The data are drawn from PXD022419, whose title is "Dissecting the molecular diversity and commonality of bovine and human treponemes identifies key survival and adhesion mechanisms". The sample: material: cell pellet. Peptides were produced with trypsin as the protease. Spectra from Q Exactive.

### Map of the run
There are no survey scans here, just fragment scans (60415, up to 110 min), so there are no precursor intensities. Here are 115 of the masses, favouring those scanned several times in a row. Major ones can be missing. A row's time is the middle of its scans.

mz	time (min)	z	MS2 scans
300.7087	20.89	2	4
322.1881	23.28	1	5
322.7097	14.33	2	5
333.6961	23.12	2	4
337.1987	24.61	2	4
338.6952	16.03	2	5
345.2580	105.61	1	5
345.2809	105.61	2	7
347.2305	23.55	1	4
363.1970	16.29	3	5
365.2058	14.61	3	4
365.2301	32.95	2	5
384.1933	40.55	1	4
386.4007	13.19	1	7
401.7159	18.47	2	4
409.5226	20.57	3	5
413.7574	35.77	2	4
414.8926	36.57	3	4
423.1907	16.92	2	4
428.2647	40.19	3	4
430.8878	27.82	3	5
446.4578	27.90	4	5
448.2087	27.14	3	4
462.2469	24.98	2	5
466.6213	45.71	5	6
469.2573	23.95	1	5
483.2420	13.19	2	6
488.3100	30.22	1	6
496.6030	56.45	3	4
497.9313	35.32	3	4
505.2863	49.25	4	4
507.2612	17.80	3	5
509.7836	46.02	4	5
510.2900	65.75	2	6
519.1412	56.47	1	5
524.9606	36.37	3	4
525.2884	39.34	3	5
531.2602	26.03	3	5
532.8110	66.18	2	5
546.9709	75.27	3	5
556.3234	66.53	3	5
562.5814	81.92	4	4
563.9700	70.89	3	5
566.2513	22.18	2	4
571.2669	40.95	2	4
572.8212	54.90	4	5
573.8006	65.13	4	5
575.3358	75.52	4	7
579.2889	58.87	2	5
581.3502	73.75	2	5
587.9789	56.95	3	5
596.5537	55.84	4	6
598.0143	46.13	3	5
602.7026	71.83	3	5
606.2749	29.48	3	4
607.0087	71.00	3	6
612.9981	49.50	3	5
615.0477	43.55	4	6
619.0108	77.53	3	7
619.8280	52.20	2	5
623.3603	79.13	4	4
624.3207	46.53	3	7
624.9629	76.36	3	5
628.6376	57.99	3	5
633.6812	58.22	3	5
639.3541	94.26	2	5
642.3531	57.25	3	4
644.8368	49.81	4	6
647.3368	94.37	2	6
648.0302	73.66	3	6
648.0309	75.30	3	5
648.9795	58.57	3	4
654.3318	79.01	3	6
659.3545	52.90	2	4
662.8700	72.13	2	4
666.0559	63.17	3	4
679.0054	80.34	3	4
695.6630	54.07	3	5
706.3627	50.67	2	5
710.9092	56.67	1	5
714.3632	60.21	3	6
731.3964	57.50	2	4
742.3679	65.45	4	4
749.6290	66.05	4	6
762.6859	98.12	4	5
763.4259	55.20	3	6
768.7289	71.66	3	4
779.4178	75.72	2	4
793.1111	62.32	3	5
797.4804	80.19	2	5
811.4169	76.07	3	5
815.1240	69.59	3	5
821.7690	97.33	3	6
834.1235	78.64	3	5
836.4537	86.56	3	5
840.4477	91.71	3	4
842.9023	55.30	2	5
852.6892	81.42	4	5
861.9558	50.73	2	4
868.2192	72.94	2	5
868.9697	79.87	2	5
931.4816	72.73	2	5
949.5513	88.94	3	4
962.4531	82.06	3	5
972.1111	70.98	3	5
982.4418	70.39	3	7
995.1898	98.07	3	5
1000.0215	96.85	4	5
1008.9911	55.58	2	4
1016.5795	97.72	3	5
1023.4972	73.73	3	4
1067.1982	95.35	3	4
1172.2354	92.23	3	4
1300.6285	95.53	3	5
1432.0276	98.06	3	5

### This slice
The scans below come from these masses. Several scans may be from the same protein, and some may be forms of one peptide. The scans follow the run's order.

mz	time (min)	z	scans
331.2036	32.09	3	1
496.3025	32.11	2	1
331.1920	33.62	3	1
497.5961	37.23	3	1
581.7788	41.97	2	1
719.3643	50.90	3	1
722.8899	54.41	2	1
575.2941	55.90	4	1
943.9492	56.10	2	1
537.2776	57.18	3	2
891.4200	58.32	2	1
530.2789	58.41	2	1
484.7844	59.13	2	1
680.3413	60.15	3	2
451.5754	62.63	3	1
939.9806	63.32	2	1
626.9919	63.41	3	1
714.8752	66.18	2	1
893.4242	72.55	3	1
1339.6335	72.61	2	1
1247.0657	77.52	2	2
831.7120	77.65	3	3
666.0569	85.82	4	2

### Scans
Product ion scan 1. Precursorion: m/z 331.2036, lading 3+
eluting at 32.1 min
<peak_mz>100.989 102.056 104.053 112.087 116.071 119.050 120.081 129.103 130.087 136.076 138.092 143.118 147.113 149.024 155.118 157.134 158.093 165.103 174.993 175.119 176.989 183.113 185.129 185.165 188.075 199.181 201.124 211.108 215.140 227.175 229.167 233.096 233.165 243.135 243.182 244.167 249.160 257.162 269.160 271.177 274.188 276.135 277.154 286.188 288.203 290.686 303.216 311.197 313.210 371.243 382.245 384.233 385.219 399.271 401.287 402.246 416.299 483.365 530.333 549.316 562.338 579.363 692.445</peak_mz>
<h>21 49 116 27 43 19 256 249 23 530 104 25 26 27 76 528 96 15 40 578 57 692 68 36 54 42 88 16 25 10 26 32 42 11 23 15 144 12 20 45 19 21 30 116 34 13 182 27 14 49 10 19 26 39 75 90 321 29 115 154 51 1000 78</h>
Suggested sequence: EVAIYLKR
Confidence: 0.99
Source protein: Asparagine synthetase domain-containing protein (FUT82_08570, A0A0B7GPN4, Treponema phagedenis)
Marked peaks: y4 579.363, y1 175.119, immonium Y 136.076, internal AI-CO 157.134, y3 416.299, y2 303.216, internal IY-CO 249.160, y2-NH3 286.188, y1-NH3 158.093, a2 201.124, y5 692.445, internal AI 185.129, y4-NH3 562.338, a1 102.056, y3-NH3 399.271, internal IY 277.154, immonium R-NH3 112.087, b2-H2O 211.108, y6++ 382.245

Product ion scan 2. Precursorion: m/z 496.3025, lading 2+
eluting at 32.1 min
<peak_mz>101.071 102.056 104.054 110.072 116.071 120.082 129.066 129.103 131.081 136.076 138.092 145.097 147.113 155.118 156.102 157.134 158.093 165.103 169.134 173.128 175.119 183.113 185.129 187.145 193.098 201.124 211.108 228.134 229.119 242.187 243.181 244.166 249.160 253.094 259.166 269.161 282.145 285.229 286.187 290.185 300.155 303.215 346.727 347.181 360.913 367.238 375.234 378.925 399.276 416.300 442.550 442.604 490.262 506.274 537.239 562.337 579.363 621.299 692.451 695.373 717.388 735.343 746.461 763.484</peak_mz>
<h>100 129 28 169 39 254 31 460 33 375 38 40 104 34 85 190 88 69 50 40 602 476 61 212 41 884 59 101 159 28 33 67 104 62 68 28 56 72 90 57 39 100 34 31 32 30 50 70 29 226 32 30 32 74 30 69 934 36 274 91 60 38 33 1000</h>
The same neutral mass as scan 1, at another charge and at about the same time. The peaks in common include scan 1's y1, y2, y3, y4 and y5.
Suggested sequence: EVAIYLKR
Confidence: 0.99
Source protein: Asparagine synthetase domain-containing protein (FUT82_08570, A0A0B7GPN4, Treponema phagedenis)
Marked peaks: y6 763.484, y4 579.363, a2 201.124, y1 175.119, immonium Y 136.076, y5 692.451, y3 416.300, internal AI-CO 157.134, b2 229.119, a1 102.056, y2 303.215, y2-NH3 286.187, y1-NH3 158.093, y4-NH3 562.337, internal AI 185.129, b2-H2O 211.108, y4++ 290.185, b3-H2O 282.145, b3 300.155, y5++ 346.727, y6-NH3 746.461, y3-NH3 399.276, internal LK 242.187

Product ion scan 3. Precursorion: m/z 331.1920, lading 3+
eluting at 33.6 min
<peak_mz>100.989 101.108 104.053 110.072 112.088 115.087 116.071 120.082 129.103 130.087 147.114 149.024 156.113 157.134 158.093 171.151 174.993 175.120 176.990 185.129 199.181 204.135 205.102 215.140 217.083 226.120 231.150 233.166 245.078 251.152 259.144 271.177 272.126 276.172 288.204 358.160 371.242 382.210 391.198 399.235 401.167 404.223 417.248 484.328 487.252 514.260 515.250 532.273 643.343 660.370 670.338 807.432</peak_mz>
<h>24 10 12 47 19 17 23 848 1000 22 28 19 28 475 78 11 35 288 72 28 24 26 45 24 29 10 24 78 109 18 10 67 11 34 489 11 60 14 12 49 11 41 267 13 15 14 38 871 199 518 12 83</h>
Suggested sequence: KIAFDEIR
Confidence: 0.90
Source protein: Lipoprotein (HNP76_000473, A0A7W8G774, Treponema ruminis)
Marked peaks: y4 532.273, immonium F 120.082, y2 288.204, internal IA-CO 157.134, y1 175.120, y3 417.248, internal DE 245.078, y1-NH3 158.093, y2-NH3 271.177, y3-H2O 399.235, y4-NH3 515.250, internal DE-CO 217.083, internal IA 185.129, immonium R-NH3 112.088, y4-H2O 514.260, internal DEI 358.160, a1 101.108

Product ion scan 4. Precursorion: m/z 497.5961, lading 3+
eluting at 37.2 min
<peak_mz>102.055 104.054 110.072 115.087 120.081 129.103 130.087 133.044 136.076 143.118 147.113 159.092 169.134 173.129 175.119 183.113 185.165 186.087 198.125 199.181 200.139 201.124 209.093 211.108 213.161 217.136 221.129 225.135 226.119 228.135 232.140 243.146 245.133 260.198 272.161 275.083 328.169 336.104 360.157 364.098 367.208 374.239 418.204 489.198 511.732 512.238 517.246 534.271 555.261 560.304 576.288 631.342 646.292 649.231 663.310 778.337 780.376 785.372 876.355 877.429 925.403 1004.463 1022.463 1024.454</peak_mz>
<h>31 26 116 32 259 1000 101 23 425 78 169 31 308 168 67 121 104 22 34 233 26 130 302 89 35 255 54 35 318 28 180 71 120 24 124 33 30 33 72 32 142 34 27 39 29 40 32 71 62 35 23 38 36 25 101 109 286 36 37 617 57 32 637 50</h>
Suggested sequence: ILNKPFDEC[+57.0215]NLK
Confidence: 0.98
Source protein: Asparagine synthetase domain-containing protein (FUT82_08570, A0A0B7GPN4, Treponema phagedenis)
Marked peaks: y1-H2O 129.103, y8 1022.463, immonium F 120.081, a2 199.181, y1 147.113, y6 778.337, y5 663.310, y1-NH3 130.087, internal PFD 360.157, y4 534.271, y7 925.403, internal PFDE 489.198, y5-NH3 646.292, y3 374.239, y8-H2O 1004.463, y4-NH3 517.246, immonium E 102.055, y8++ 511.732, internal PFDEC[+57.0215] 649.231, y2 260.198, immonium C(cam) 133.044
Further peaks fit a co-eluting peptide: LMTVAVPPQHADGR, 3+, precursor 497.93. Ions: y1 175.119, y2 232.140, b2 245.133, y4 418.204, y5 555.261, y7 780.376, y8 877.429

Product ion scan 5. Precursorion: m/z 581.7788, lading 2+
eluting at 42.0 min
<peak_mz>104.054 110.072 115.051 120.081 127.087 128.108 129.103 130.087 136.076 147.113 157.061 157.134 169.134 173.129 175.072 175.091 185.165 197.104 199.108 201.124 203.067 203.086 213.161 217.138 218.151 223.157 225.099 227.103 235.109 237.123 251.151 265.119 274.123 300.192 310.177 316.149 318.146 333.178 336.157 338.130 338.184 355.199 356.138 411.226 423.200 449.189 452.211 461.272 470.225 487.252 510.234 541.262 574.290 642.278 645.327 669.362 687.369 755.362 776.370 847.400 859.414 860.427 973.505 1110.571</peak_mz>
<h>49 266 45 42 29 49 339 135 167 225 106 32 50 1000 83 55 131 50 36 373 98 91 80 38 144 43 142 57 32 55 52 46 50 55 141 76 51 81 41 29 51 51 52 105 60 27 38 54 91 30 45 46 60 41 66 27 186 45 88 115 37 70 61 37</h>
Suggested sequence: SDIAMAYTYK
Confidence: 0.99
Source protein: Asparagine synthetase domain-containing protein (FUT82_08570, A0A0B7GPN4, Treponema phagedenis)
Marked peaks: y1-H2O 129.103, y1 147.113, immonium Y 136.076, y2 310.177, y1-NH3 130.087, y7 847.400, y3 411.226, b2 203.067, y6 776.370, a2 175.072, b3 316.149, y5 645.327, y4 574.290, internal AYT-H2O 318.146, internal AMA 274.123, immonium M 104.054, internal AYT 336.157
Further peaks fit a co-eluting peptide: SLVLMSHLGDPEKDAK, 3+, precursor 580.64. Ions: b2 201.124, y2 218.151, b3 300.192, y3 333.178, y4 461.272, y6 687.369, y8 859.414

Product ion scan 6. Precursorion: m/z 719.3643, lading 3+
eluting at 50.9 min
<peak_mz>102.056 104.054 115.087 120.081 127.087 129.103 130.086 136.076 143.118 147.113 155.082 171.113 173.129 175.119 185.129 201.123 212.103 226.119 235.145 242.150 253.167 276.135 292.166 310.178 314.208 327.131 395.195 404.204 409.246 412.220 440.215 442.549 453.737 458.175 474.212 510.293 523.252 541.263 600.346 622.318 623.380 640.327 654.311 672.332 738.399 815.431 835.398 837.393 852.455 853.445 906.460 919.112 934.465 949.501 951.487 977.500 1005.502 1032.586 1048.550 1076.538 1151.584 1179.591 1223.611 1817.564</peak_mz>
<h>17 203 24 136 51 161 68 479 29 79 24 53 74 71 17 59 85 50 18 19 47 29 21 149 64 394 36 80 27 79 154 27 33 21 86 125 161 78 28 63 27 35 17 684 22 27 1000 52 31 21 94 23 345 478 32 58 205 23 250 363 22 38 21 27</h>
Suggested sequence: IRESADYVAAMPNDITVYK
Confidence: 0.99
Source protein: Asparagine synthetase domain-containing protein (FUT82_08570, A0A0B7GPN4, Treponema phagedenis)
Marked peaks: b7 835.398, b6 672.332, immonium Y 136.076, y8 949.501, internal PND 327.131, b10 1076.538, b8 934.465, a10 1048.550, b9 1005.502, immonium M 104.054, y1-H2O 129.103, internal PNDI 440.215, y2 310.178, y4 510.293, internal PN 212.103, y1 147.113, internal PNDIT 541.263, internal TV-CO 173.129, y1-NH3 130.086, internal ITV 314.208, internal TV 201.123, internal VA 171.113, b2-NH3++ 127.087, b2-NH3 253.167, y7 852.455, internal VA-CO 143.118, y3 409.246, y5 623.380, y6 738.399, y10 1151.584, y2-H2O 292.166, internal MPND 458.175, internal VAA 242.150, immonium E 102.056

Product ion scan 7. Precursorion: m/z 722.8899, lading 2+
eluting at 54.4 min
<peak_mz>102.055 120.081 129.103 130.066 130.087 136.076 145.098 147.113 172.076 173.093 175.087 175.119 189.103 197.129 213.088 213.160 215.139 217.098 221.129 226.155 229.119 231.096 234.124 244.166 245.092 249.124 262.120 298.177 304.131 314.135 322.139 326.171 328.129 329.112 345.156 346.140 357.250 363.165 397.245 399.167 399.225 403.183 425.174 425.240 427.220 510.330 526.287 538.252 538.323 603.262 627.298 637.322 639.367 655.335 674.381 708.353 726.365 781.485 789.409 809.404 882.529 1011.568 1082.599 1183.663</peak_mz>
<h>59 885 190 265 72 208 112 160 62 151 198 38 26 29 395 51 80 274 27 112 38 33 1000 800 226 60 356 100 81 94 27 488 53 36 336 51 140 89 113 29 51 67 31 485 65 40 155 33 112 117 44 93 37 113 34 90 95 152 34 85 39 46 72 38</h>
Suggested sequence: NFTAETPDIVIPK
Confidence: 0.99
Source protein: Asparagine synthetase domain-containing protein (FUT82_08570, A0A0B7GPN4, Treponema phagedenis)
Marked peaks: a2 234.124, immonium F 120.081, y2 244.166, internal PDI 326.171, internal PDIV 425.240, internal PD 213.088, b2 262.120, b3-H2O 345.156, b2-NH3 245.092, y1-H2O 129.103, y1 147.113, y7 781.485, internal TA 173.093, y3 357.250, y2-H2O 226.155, internal TA-CO 145.098, internal PDIVI 538.323, internal TPD 314.135, b3 363.165, y1-NH3 130.087, y10 1082.599, internal TAET 403.183, internal TPDI 427.220, internal FT 249.124, immonium E 102.055, b3-NH3 346.140, internal IV 213.160, y9 1011.568, y8 882.529, y11 1183.663, internal DI 229.119, internal ET 231.096, internal FT-CO 221.129

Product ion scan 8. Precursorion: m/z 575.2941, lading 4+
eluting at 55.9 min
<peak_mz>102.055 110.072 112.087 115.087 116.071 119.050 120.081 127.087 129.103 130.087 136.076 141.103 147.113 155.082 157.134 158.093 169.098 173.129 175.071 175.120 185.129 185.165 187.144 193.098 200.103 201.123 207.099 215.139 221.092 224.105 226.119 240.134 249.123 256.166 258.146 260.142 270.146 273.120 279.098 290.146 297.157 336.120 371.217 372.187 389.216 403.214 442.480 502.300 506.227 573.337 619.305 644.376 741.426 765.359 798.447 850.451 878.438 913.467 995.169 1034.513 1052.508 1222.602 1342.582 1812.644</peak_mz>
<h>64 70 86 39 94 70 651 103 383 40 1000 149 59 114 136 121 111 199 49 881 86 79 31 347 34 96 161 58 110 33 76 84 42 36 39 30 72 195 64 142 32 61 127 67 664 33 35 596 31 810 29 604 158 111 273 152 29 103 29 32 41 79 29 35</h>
Suggested sequence: MKKDDFISSIGYDGPAAIVDR
Confidence: 0.98
Source protein: Uncharacterized protein (FUT82_01145, A0AAE6M8I4, Treponema phagedenis)
Marked peaks: immonium Y 136.076, y1 175.120, y5 573.337, y3 389.216, immonium F 120.081, y6 644.376, y4 502.300, internal GY-CO 193.098, y8 798.447, internal IS-CO 173.129, y2-NH3 273.120, y7 741.426, a7 850.451, internal PA-CO 141.103, y2 290.146, internal AI-CO 157.134, y7++ 371.217, y1-NH3 158.093, internal GP 155.082, internal PA 169.098, b6 765.359, internal GY 221.092, internal GP-CO 127.087, y9 913.467, internal IS 201.123, immonium R-NH3 112.087, internal AI 185.129, internal PAA 240.134, b11 1222.602, internal GPA 226.119, y3-NH3 372.187, internal YD 279.098, internal GYD 336.120, internal SS 175.071, b9 1052.508, internal SIG 258.146, internal AAI 256.166, internal GPAA 297.157, b9-H2O 1034.513, internal KDDF 506.227, b2 260.142, b7 878.438

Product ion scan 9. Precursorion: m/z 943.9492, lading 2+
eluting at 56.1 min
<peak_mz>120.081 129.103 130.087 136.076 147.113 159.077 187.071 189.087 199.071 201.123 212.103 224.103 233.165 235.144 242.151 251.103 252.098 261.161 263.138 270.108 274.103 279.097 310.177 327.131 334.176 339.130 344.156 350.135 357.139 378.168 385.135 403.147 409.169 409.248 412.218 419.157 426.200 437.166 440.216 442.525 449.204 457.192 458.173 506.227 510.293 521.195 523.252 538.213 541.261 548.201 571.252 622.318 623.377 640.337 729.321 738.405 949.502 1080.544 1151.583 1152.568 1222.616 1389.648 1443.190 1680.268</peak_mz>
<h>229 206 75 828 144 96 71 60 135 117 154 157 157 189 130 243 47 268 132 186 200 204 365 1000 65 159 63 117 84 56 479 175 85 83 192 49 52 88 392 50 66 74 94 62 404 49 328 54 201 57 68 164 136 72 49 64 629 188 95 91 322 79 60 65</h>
Compared with scan 6, the neutral mass is about 269.19 Da lighter. Recurring here: that scan's y1, y2, y3, y4, y5, y6, y8 and y10. Moved by the same mass: scan 6's b6 to 403.147 (b4 here).
Suggested sequence: ESADYVAAMPNDITVYK
Confidence: 0.99
Source protein: Asparagine synthetase domain-containing protein (FUT82_08570, A0A0B7GPN4, Treponema phagedenis)
Marked peaks: internal PND 327.131, immonium Y 136.076, y8 949.502, b4-H2O 385.135, y4 510.293, internal PNDI 440.216, y2 310.177, y11 1222.616, internal DY-CO 251.103, y1-H2O 129.103, internal DY 279.097, internal PNDIT 541.261, internal SAD 274.103, internal YV-CO 235.144, y9 1080.544, b3-H2O 270.108, b4 403.147, internal PN 212.103, y1 147.113, y5 623.377, b2-H2O 199.071, internal YV 263.138, internal VAA 242.151, internal TV 201.123, internal ADY 350.135, internal SA 159.077, y10 1151.583, internal MPND 458.173, internal SADY 437.166, y3 409.248, y1-NH3 130.087, internal AD 187.071, internal ADYV 449.204, internal YVA 334.176, y6 738.405, a2 189.087, b5-H2O 548.201, internal DYV 378.168

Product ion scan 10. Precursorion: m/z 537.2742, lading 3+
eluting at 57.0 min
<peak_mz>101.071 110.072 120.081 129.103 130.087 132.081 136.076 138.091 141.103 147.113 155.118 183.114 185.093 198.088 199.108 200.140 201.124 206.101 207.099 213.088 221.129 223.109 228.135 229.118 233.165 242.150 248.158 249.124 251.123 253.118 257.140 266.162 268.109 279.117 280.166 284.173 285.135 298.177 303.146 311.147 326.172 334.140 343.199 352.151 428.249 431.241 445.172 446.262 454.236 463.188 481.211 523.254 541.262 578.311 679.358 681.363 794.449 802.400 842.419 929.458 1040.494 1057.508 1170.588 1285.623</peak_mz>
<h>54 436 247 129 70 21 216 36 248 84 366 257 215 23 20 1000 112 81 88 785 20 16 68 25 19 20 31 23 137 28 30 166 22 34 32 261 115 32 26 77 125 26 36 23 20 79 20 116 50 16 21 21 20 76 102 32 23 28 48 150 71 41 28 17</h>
Suggested sequence: NIPDIQSYTFFHK
Confidence: 0.99
Source protein: Asparagine synthetase domain-containing protein (FUT82_08570, A0A0B7GPN4, Treponema phagedenis)
Marked peaks: a2 200.140, internal PD 213.088, immonium H 110.072, y2 284.173, immonium F 120.081, immonium Y 136.076, internal PD-CO 185.093, y2-H2O 266.162, y7 929.458, y1-H2O 129.103, internal IPD 326.172, internal FH 285.135, internal DI-CO 201.124, y5 679.358, y1 147.113, y3 431.241, y4 578.311, y8-NH3 1040.494, y1-NH3 130.087, b2 228.135, immonium Q 101.071, y6 842.419, y8 1057.508, b6 681.363, internal FH-CO 257.140, y9 1170.588, internal SYT-H2O 334.140, internal DI 229.118, internal TF 249.124, internal SYT 352.151, internal PDIQS 541.262, internal IQ 242.150, internal TF-CO 221.129, y10 1285.623

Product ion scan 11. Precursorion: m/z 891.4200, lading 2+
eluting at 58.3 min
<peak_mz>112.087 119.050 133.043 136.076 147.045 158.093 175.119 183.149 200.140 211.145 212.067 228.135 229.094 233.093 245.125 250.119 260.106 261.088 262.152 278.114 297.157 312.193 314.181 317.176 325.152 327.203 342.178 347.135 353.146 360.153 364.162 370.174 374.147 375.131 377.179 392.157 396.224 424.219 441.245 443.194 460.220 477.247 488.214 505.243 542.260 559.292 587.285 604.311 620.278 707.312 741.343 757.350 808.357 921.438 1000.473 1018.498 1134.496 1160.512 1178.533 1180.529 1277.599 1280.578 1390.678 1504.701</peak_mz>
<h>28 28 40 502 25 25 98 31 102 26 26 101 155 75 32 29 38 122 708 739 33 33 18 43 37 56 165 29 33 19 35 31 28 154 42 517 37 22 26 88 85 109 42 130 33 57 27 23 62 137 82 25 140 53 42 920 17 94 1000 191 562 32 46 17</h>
Suggested sequence: YNNLVC[+57.0215]PLTSGWDSR
Confidence: 0.99
Source protein: Asparagine synthetase domain-containing protein (FUT82_08570, A0A0B7GPN4, Treponema phagedenis)
Marked peaks: y10 1178.533, y9 1018.498, b2 278.114, y2 262.152, y11 1277.599, b3 392.157, immonium Y 136.076, internal NNL 342.178, internal NN 229.094, b3-NH3 375.131, y7 808.357, y6 707.312, b4 505.243, b2-NH3 261.088, a4 477.247, internal NL-CO 200.140, internal NL 228.135, y1 175.119, y10-H2O 1160.512, y5 620.278, internal NLV 327.203, y8 921.438, y12 1390.678, b4-NH3 488.214, y3 377.179, immonium C(cam) 133.043, b2-H2O 260.106, a3 364.162, internal PLT 312.193, y2-NH3 245.125, internal PL-CO 183.149, a2 250.119, immonium R-NH3 112.087, b3-H2O 374.147, b5-NH3 587.285, internal NNLV 441.245, internal PL 211.145, y1-NH3 158.093, b5 604.311, y3-NH3 360.153

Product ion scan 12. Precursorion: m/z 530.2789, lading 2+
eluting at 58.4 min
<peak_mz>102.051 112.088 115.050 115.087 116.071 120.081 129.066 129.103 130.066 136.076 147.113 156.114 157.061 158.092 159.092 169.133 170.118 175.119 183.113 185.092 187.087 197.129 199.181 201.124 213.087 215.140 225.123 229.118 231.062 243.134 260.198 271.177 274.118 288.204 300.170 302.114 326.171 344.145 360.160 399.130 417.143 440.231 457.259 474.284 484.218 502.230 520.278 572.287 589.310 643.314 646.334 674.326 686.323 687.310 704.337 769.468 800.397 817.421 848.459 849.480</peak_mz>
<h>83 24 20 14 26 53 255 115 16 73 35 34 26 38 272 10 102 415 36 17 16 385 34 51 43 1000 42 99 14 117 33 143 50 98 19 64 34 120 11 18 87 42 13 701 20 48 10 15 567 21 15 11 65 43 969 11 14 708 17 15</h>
Suggested sequence: EIIDDWIR
Confidence: 0.99
Source protein: Asparagine synthetase domain-containing protein (FUT82_08570, A0A0B7GPN4, Treponema phagedenis)
Marked peaks: a2 215.140, y5 704.337, y6 817.421, y3 474.284, y4 589.310, y1 175.119, immonium W 159.092, y2-NH3 271.177, internal IDD 344.145, b2 243.134, internal ID 229.118, y2 288.204, internal DDW 417.143, y5-H2O 686.323, internal DW 302.114, internal ID-CO 201.124, internal DW-CO 274.118, y5-NH3 687.310, b2-H2O 225.123, y1-NH3 158.092, immonium R-NH3 112.088, internal WI 300.170, y4-NH3 572.287, y6-NH3 800.397, internal DD 231.062, y3-NH3 457.259

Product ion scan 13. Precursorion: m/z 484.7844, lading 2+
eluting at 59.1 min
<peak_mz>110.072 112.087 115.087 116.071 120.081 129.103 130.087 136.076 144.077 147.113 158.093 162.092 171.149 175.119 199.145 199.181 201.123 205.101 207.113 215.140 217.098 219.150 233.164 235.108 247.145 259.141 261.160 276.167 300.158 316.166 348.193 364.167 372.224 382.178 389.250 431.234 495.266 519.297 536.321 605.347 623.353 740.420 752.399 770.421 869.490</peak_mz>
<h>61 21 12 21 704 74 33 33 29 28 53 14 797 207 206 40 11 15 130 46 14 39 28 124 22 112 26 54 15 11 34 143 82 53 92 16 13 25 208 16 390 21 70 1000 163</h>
Suggested sequence: VVFSFLTR
Confidence: 0.99
Source protein: Asparagine synthetase domain-containing protein (FUT82_08570, A0A0B7GPN4, Treponema phagedenis)
Marked peaks: y6 770.421, a2 171.149, immonium F 120.081, y5 623.353, y4 536.321, y1 175.119, b2 199.145, y7 869.490, internal FSF-H2O 364.167, internal FS-CO 207.113, internal FS 235.108, y2-NH3 259.141, y3 389.250, y3-NH3 372.224, y2 276.167, y1-NH3 158.093, internal FSF 382.178, internal LT 215.140, internal VF-CO 219.150, internal SFL 348.193, internal FL-CO 233.164, internal FL 261.160, y4-NH3 519.297, internal VF 247.145, immonium R-NH3 112.087, y5-H2O 605.347, internal FS-H2O 217.098

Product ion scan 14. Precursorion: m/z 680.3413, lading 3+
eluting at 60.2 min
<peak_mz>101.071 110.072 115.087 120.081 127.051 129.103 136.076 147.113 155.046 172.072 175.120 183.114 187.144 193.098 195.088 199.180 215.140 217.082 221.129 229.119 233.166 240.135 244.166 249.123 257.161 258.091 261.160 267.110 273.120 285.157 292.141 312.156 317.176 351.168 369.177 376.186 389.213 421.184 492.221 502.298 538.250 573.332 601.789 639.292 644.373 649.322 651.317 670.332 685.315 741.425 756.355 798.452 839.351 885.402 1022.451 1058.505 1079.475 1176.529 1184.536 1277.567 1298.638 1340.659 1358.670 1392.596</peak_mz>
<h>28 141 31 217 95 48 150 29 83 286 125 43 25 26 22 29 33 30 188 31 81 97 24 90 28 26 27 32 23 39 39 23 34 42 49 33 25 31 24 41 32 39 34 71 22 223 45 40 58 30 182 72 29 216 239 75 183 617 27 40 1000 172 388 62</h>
Against scan 8, this peptide measures about 259.15 Da lighter. Recurring here: that scan's y1, y3, y4, y5, y6, y7 and y8.
Suggested sequence: KDDFISSIGYDGPAAIVDR
Confidence: 0.90
Source protein: Uncharacterized protein (FUT82_01145, A0AAE6M8I4, Treponema phagedenis)
Marked peaks: immonium F 120.081, immonium Y 136.076, y1 175.120, y8 798.452, y4 502.298, y5 573.332, y7 741.425, y3 389.213, y2-NH3 273.120, y6 644.373
Further peaks fit a co-eluting peptide: GNITFLDTPGHEAFTMMR, 3+, precursor 679.99. Ions: b2 172.072, b3 285.157, y4 538.250, y5 685.315, y6 756.355, y8 1022.451, y9 1079.475, y10 1176.529, y12 1392.596

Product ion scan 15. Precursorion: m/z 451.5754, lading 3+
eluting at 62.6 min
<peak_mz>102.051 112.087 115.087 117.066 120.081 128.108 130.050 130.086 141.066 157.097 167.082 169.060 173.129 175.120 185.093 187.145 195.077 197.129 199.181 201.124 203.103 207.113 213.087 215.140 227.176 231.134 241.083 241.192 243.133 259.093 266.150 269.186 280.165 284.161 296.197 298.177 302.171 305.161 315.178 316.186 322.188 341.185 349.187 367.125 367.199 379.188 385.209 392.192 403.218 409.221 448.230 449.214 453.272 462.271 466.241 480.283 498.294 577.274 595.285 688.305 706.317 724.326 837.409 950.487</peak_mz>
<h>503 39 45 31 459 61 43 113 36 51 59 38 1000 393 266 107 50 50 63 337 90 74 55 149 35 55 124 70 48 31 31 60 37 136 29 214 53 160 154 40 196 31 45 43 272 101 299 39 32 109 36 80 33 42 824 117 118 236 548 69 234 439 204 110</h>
Suggested sequence: SLTTLLEEGSFR
Confidence: 0.99
Source protein: Uncharacterized protein (FUT82_01145, A0AAE6M8I4, Treponema phagedenis)
Marked peaks: a2 173.129, y4 466.241, y5 595.285, immonium F 120.081, y6 724.326, y1 175.120, b2 201.124, b4-H2O 385.209, internal TT-H2O 185.093, y5-H2O 577.274, y6-H2O 706.317, internal LTT-H2O 298.177, y7 837.409, y2 322.188, y2-NH3 305.161, internal LT 215.140, b3-H2O 284.161, internal EE-H2O 241.083, b5-H2O 498.294, y8 950.487, y3 409.221, internal LT-CO 187.145, internal TT 203.103, y4-NH3 449.214, internal LL-CO 199.181, b3 302.171, internal LT-H2O 197.129, internal LE 243.133, internal LTT 316.186, y3-NH3 392.192, immonium R-NH3 112.087, y4-H2O 448.230, internal LL 227.176, b4 403.218, internal EE 259.093

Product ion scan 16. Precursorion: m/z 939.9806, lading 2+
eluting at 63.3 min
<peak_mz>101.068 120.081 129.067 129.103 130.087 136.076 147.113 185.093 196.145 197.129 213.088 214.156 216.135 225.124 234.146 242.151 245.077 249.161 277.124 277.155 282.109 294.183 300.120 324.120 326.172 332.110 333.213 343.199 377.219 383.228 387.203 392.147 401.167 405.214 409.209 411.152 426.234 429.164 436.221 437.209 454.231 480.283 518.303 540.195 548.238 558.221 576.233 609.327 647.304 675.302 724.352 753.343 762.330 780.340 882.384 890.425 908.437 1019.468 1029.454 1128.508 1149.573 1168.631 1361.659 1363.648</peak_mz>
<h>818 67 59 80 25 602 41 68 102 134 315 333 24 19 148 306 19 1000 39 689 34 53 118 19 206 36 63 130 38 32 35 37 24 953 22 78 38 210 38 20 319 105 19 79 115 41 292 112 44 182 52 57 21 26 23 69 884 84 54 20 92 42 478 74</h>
Suggested sequence: YIQIPDLQPSDEFVSK
Confidence: 0.99
Source protein: Asparagine synthetase domain-containing protein (FUT82_08570, A0A0B7GPN4, Treponema phagedenis)
Marked peaks: a2 249.161, b3 405.214, y8 908.437, b2 277.155, immonium Y 136.076, y12 1361.659, internal IQ-CO 214.156, internal QIPD 454.231, internal PD 213.088, internal IQ 242.151, internal PSDEF 576.233, internal PSDE 429.164, internal IPD 326.172, internal PSDEFV 675.302, y2 234.146, internal PSD 300.120, y5 609.327, y4 480.283, y10 1149.573, y9-NH3 1019.468, y1-H2O 129.103, y8-H2O 890.425, internal PS 185.093, immonium F 120.081, y3 333.213, y6 724.352, y1 147.113, a3 377.219, internal LQPS 426.234, internal DEF 392.147, internal SDE 332.110, b3-H2O 387.203, internal PSD-H2O 282.109, y1-NH3 130.087, y2-H2O 216.135, b4 518.303, internal DE 245.077

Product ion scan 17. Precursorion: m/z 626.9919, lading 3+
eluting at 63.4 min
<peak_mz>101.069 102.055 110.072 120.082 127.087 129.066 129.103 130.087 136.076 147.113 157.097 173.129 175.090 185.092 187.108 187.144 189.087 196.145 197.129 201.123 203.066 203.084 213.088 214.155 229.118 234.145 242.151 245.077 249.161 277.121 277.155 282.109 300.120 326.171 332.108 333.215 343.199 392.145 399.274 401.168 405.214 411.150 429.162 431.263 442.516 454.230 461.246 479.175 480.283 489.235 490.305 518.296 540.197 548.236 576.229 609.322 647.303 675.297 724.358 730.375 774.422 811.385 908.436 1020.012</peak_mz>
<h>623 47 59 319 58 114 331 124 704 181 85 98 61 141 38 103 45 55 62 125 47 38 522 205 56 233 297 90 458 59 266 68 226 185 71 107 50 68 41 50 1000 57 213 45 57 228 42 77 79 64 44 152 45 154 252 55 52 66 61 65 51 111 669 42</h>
Same neutral mass as scan 16, at another charge and at about the same time. Recurring here: that scan's b4, y1, y2, y3, y4, y5, y6 and y8.
Suggested sequence: YIQIPDLQPSDEFVSK
Confidence: 0.99
Source protein: Asparagine synthetase domain-containing protein (FUT82_08570, A0A0B7GPN4, Treponema phagedenis)
Marked peaks: b3 405.214, immonium Y 136.076, y8 908.436, internal PD 213.088, a2 249.161, y1-H2O 129.103, immonium F 120.082, internal IQ 242.151, b2 277.155, internal PSDEF 576.229, y2 234.145, internal QIPD 454.230, internal PSD 300.120, internal PSDE 429.162, internal IQ-CO 214.155, internal IPD 326.171, y1 147.113, b4 518.296, internal PS 185.092, internal DL-CO 201.123, y1-NH3 130.087, y7 811.385, y3 333.215, internal DE 245.077, internal PS-CO 157.097, y4 480.283, internal SDEF 479.175, internal SDE 332.108, internal PSD-H2O 282.109, internal DEF 392.145, internal PSDEFV 675.297, b6 730.375, y6 724.358, internal EF 277.121, internal DL 229.118, y5 609.322, internal SD 203.066, immonium E 102.055, a4 490.305, internal VS 187.108

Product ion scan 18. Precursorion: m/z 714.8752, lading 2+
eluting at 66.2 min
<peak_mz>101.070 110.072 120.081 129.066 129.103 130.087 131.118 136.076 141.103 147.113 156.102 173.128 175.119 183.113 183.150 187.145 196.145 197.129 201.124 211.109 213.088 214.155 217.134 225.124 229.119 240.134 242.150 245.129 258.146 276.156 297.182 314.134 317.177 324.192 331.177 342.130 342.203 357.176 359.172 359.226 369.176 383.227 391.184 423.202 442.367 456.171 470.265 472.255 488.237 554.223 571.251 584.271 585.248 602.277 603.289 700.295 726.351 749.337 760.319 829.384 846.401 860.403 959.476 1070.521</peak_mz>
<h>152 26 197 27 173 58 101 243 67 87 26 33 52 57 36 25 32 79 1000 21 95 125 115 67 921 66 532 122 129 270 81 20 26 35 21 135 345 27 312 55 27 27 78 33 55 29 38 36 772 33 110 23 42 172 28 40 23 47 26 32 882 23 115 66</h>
Suggested sequence: DLLQIPFNPDEK
Confidence: 0.99
Source protein: Asparagine synthetase domain-containing protein (FUT82_08570, A0A0B7GPN4, Treponema phagedenis)
Marked peaks: a2 201.124, b2 229.119, y7 846.401, y4 488.237, internal LQ 242.150, b3 342.203, internal PFN 359.172, y2 276.156, immonium F 120.081, y1-H2O 129.103, y5 602.277, immonium Q 101.070, internal PDE 342.130, y2-H2O 258.146, internal LQ-CO 214.155, internal PF 245.129, internal PF-CO 217.134, y8 959.476, internal PFNPD 571.251, internal PD 213.088, y1 147.113, y3 391.184, y9-NH3 1070.521, y1-NH3 130.087, y5-NH3 585.248, internal PFNPDE 700.295, b4 470.265, internal IPFN 472.255, b3-H2O 324.192, y7-NH3 829.384, internal NPDE 456.171, y5-H2O 584.271, b2-H2O 211.109

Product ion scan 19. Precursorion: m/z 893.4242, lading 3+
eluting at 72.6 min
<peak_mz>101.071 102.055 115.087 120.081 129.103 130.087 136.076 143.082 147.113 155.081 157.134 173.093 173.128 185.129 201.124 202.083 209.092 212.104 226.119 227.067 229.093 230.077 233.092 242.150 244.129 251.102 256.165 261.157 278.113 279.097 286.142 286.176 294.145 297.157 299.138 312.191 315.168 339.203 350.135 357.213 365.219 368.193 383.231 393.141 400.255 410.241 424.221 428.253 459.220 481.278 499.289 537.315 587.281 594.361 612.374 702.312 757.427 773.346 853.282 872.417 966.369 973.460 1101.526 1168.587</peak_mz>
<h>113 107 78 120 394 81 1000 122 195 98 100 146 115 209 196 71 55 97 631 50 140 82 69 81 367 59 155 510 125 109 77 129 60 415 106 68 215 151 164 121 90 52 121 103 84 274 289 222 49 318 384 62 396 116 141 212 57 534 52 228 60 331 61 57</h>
Suggested sequence: AATALALYNDSEEDLQTVADYYNK
Confidence: 0.99
Source protein: Uncharacterized protein (FUT82_01145, A0AAE6M8I4, Treponema phagedenis)
Marked peaks: immonium Y 136.076, b3-H2O 226.119, y6 773.346, y2 261.157, b4-H2O 297.157, y4 587.281, y1-H2O 129.103, b6 499.289, b3 244.129, y8 973.460, b6-H2O 481.278, y3 424.221, b5-H2O 410.241, y7 872.417, b5 428.253, b4 315.168, y5 702.312, internal AL 185.129, internal TV 201.124, y1 147.113, internal ADY 350.135, internal ALA 256.165, internal AT 173.093, b7 612.374, internal TAL 286.176, internal YN 278.113, b2 143.082, internal ATAL 357.213, b7-H2O 594.361, internal TV-CO 173.128, immonium Q 101.071, internal DY 279.097, immonium E 102.055, internal YND 393.141, internal AL-CO 157.134, internal AT-H2O 155.081, a5 400.255, internal ND 230.077, internal LQ 242.150, y1-NH3 130.087, a2 115.087, internal VAD 286.142, internal ND-CO 202.083, y9 1101.526, y4++ 294.145, internal DY-CO 251.102, b8-H2O 757.427

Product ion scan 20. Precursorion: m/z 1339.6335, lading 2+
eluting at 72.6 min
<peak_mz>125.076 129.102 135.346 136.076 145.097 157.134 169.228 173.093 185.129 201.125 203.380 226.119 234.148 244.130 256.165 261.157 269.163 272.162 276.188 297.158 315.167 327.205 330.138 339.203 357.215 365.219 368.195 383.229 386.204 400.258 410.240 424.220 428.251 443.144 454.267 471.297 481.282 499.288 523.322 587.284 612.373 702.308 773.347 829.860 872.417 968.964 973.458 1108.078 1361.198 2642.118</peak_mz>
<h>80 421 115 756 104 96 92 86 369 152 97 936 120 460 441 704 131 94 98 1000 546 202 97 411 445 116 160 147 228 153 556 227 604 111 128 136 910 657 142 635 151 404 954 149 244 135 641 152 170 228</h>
The same neutral mass as scan 19, at another charge and at about the same time. Recurring here: that scan's b7, y2, y3, y4, y5, y6, y7 and y8.
Suggested sequence: AATALALYNDSEEDLQTVADYYNK
Confidence: 0.99
Source protein: Uncharacterized protein (FUT82_01145, A0AAE6M8I4, Treponema phagedenis)
Marked peaks: b4-H2O 297.158, y6 773.347, b3-H2O 226.119, b6-H2O 481.282, immonium Y 136.076, y2 261.157, b6 499.288, y8 973.458, y4 587.284, b5 428.251, b5-H2O 410.240, b4 315.167, b3 244.130, internal ATAL 357.215, internal ALA 256.165, y1-H2O 129.102, y5 702.308, internal AL 185.129, y7 872.417, y3 424.220, a5 400.258, internal TV 201.125, b7 612.373, a6 471.297, internal AT-CO 145.097, internal AL-CO 157.134, internal TVA 272.162, internal AT 173.093

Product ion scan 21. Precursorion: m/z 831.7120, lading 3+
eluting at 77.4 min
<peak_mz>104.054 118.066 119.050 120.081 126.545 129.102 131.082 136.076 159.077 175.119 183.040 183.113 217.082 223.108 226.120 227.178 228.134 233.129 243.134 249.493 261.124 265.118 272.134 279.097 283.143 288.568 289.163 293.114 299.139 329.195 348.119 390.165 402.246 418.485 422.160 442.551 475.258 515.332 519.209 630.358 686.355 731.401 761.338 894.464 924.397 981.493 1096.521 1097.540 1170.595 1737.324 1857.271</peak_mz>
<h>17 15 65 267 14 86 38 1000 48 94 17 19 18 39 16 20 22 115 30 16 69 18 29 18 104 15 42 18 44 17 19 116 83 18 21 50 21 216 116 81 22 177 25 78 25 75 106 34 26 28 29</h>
Suggested sequence: FYPYEELEYYDSYTDILNR
Confidence: 0.99
Source protein: Asparagine synthetase domain-containing protein (FUT82_08570, A0A0B7GPN4, Treponema phagedenis)
Marked peaks: immonium Y 136.076, immonium F 120.081, y4 515.332, y6 731.401, internal PYE 390.165, internal PYEE 519.209, internal YP-CO 233.129, y9 1096.521, a2 283.143, y1 175.119, y3 402.246, y5 630.358, y7 894.464, y8 981.493, internal YP 261.124, y2 289.163, internal EL 243.134, y2-NH3 272.134, internal PYEELE 761.338, b7-H2O 924.397, internal LN 228.134, internal IL 227.178, internal TD 217.082, internal YE 293.114, internal YT 265.118, internal YD 279.097

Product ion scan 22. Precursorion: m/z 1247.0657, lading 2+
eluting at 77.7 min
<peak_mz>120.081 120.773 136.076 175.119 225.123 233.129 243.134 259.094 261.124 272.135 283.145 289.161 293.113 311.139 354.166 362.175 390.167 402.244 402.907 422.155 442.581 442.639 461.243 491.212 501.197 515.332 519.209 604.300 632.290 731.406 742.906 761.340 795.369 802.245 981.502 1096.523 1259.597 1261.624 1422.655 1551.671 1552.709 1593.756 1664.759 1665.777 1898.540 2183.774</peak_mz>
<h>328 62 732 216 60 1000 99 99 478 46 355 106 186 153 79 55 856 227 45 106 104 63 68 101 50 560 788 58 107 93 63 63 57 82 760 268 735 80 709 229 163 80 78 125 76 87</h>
Same neutral mass as scan 21, at another charge and at about the same time. Recurring here: scan 21's y1, y2, y3, y4, y6, y8 and y9.
Suggested sequence: FYPYEELEYYDSYTDILNR
Confidence: 0.99
Source protein: Asparagine synthetase domain-containing protein (FUT82_08570, A0A0B7GPN4, Treponema phagedenis)
Marked peaks: internal YP-CO 233.129, internal PYE 390.167, internal PYEE 519.209, y8 981.502, y10 1259.597, immonium Y 136.076, y11 1422.655, y4 515.332, internal YP 261.124, a2 283.145, immonium F 120.081, y9 1096.523, y3 402.244, y1 175.119, internal YE 293.113, b2 311.139, internal PYEEL 632.290, internal YEE 422.155, y2 289.161, internal EE 259.094, internal EL 243.134, y6 731.406, y13 1664.759, internal PYEELE 761.340, internal EL-H2O 225.123, y2-NH3 272.135

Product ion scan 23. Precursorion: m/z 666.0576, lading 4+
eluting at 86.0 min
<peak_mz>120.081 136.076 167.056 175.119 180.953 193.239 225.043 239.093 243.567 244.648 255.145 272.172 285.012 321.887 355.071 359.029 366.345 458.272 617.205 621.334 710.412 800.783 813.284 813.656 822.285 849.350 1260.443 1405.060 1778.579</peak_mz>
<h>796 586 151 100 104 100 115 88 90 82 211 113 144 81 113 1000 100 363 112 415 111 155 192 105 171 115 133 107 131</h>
Suggested sequence: not identified

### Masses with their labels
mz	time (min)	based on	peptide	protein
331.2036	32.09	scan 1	EVAIYLKR	Asparagine synthetase domain-containing protein (A0A0B7GPN4)
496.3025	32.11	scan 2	EVAIYLKR	Asparagine synthetase domain-containing protein (A0A0B7GPN4)
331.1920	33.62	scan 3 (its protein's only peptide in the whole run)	KIAFDEIR	Lipoprotein (A0A7W8G774) (rests on one peptide)
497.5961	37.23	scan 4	ILNKPFDEC[+57.0215]NLK	Asparagine synthetase domain-containing protein (A0A0B7GPN4)
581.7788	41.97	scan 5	SDIAMAYTYK	Asparagine synthetase domain-containing protein (A0A0B7GPN4)
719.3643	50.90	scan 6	IRESADYVAAMPNDITVYK	Asparagine synthetase domain-containing protein (A0A0B7GPN4)
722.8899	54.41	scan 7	NFTAETPDIVIPK	Asparagine synthetase domain-containing protein (A0A0B7GPN4)
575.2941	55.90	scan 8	MKKDDFISSIGYDGPAAIVDR	Uncharacterized protein (A0AAE6M8I4)
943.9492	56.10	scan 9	ESADYVAAMPNDITVYK	Asparagine synthetase domain-containing protein (A0A0B7GPN4)
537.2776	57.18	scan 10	NIPDIQSYTFFHK	Asparagine synthetase domain-containing protein (A0A0B7GPN4)
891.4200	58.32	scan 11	YNNLVC[+57.0215]PLTSGWDSR	Asparagine synthetase domain-containing protein (A0A0B7GPN4)
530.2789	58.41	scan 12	EIIDDWIR	Asparagine synthetase domain-containing protein (A0A0B7GPN4)
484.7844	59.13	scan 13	VVFSFLTR	Asparagine synthetase domain-containing protein (A0A0B7GPN4)
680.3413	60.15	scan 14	KDDFISSIGYDGPAAIVDR	Uncharacterized protein (A0AAE6M8I4)
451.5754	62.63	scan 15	SLTTLLEEGSFR	Uncharacterized protein (A0AAE6M8I4)
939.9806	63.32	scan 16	YIQIPDLQPSDEFVSK	Asparagine synthetase domain-containing protein (A0A0B7GPN4)
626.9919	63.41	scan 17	YIQIPDLQPSDEFVSK	Asparagine synthetase domain-containing protein (A0A0B7GPN4)
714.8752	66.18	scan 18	DLLQIPFNPDEK	Asparagine synthetase domain-containing protein (A0A0B7GPN4)
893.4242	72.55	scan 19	AATALALYNDSEEDLQTVADYYNK	Uncharacterized protein (A0AAE6M8I4)
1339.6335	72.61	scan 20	AATALALYNDSEEDLQTVADYYNK	Uncharacterized protein (A0AAE6M8I4)
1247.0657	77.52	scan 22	FYPYEELEYYDSYTDILNR	Asparagine synthetase domain-containing protein (A0A0B7GPN4)
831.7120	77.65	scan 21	FYPYEELEYYDSYTDILNR	Asparagine synthetase domain-containing protein (A0A0B7GPN4)
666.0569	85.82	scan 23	unassigned	-

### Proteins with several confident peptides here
- Scans 1, 2, 4, 5, 6, 7, 9, 10, 11, 12, 13, 16, 17, 18, 21 and 22: 13 peptides of Asparagine synthetase domain-containing protein (FUT82_08570, A0A0B7GPN4, Treponema phagedenis). These scans cover residues 141-171, 192-210, 225-273, 283-298, 310-319, 369-376, 423-430 and 452-463 of its 498 residues.
- Scans 8, 14, 15, 19 and 20: 4 peptides of Uncharacterized protein (FUT82_01145, A0AAE6M8I4, Treponema phagedenis). These scans cover residues 2-22 and 32-67 of its 95 residues.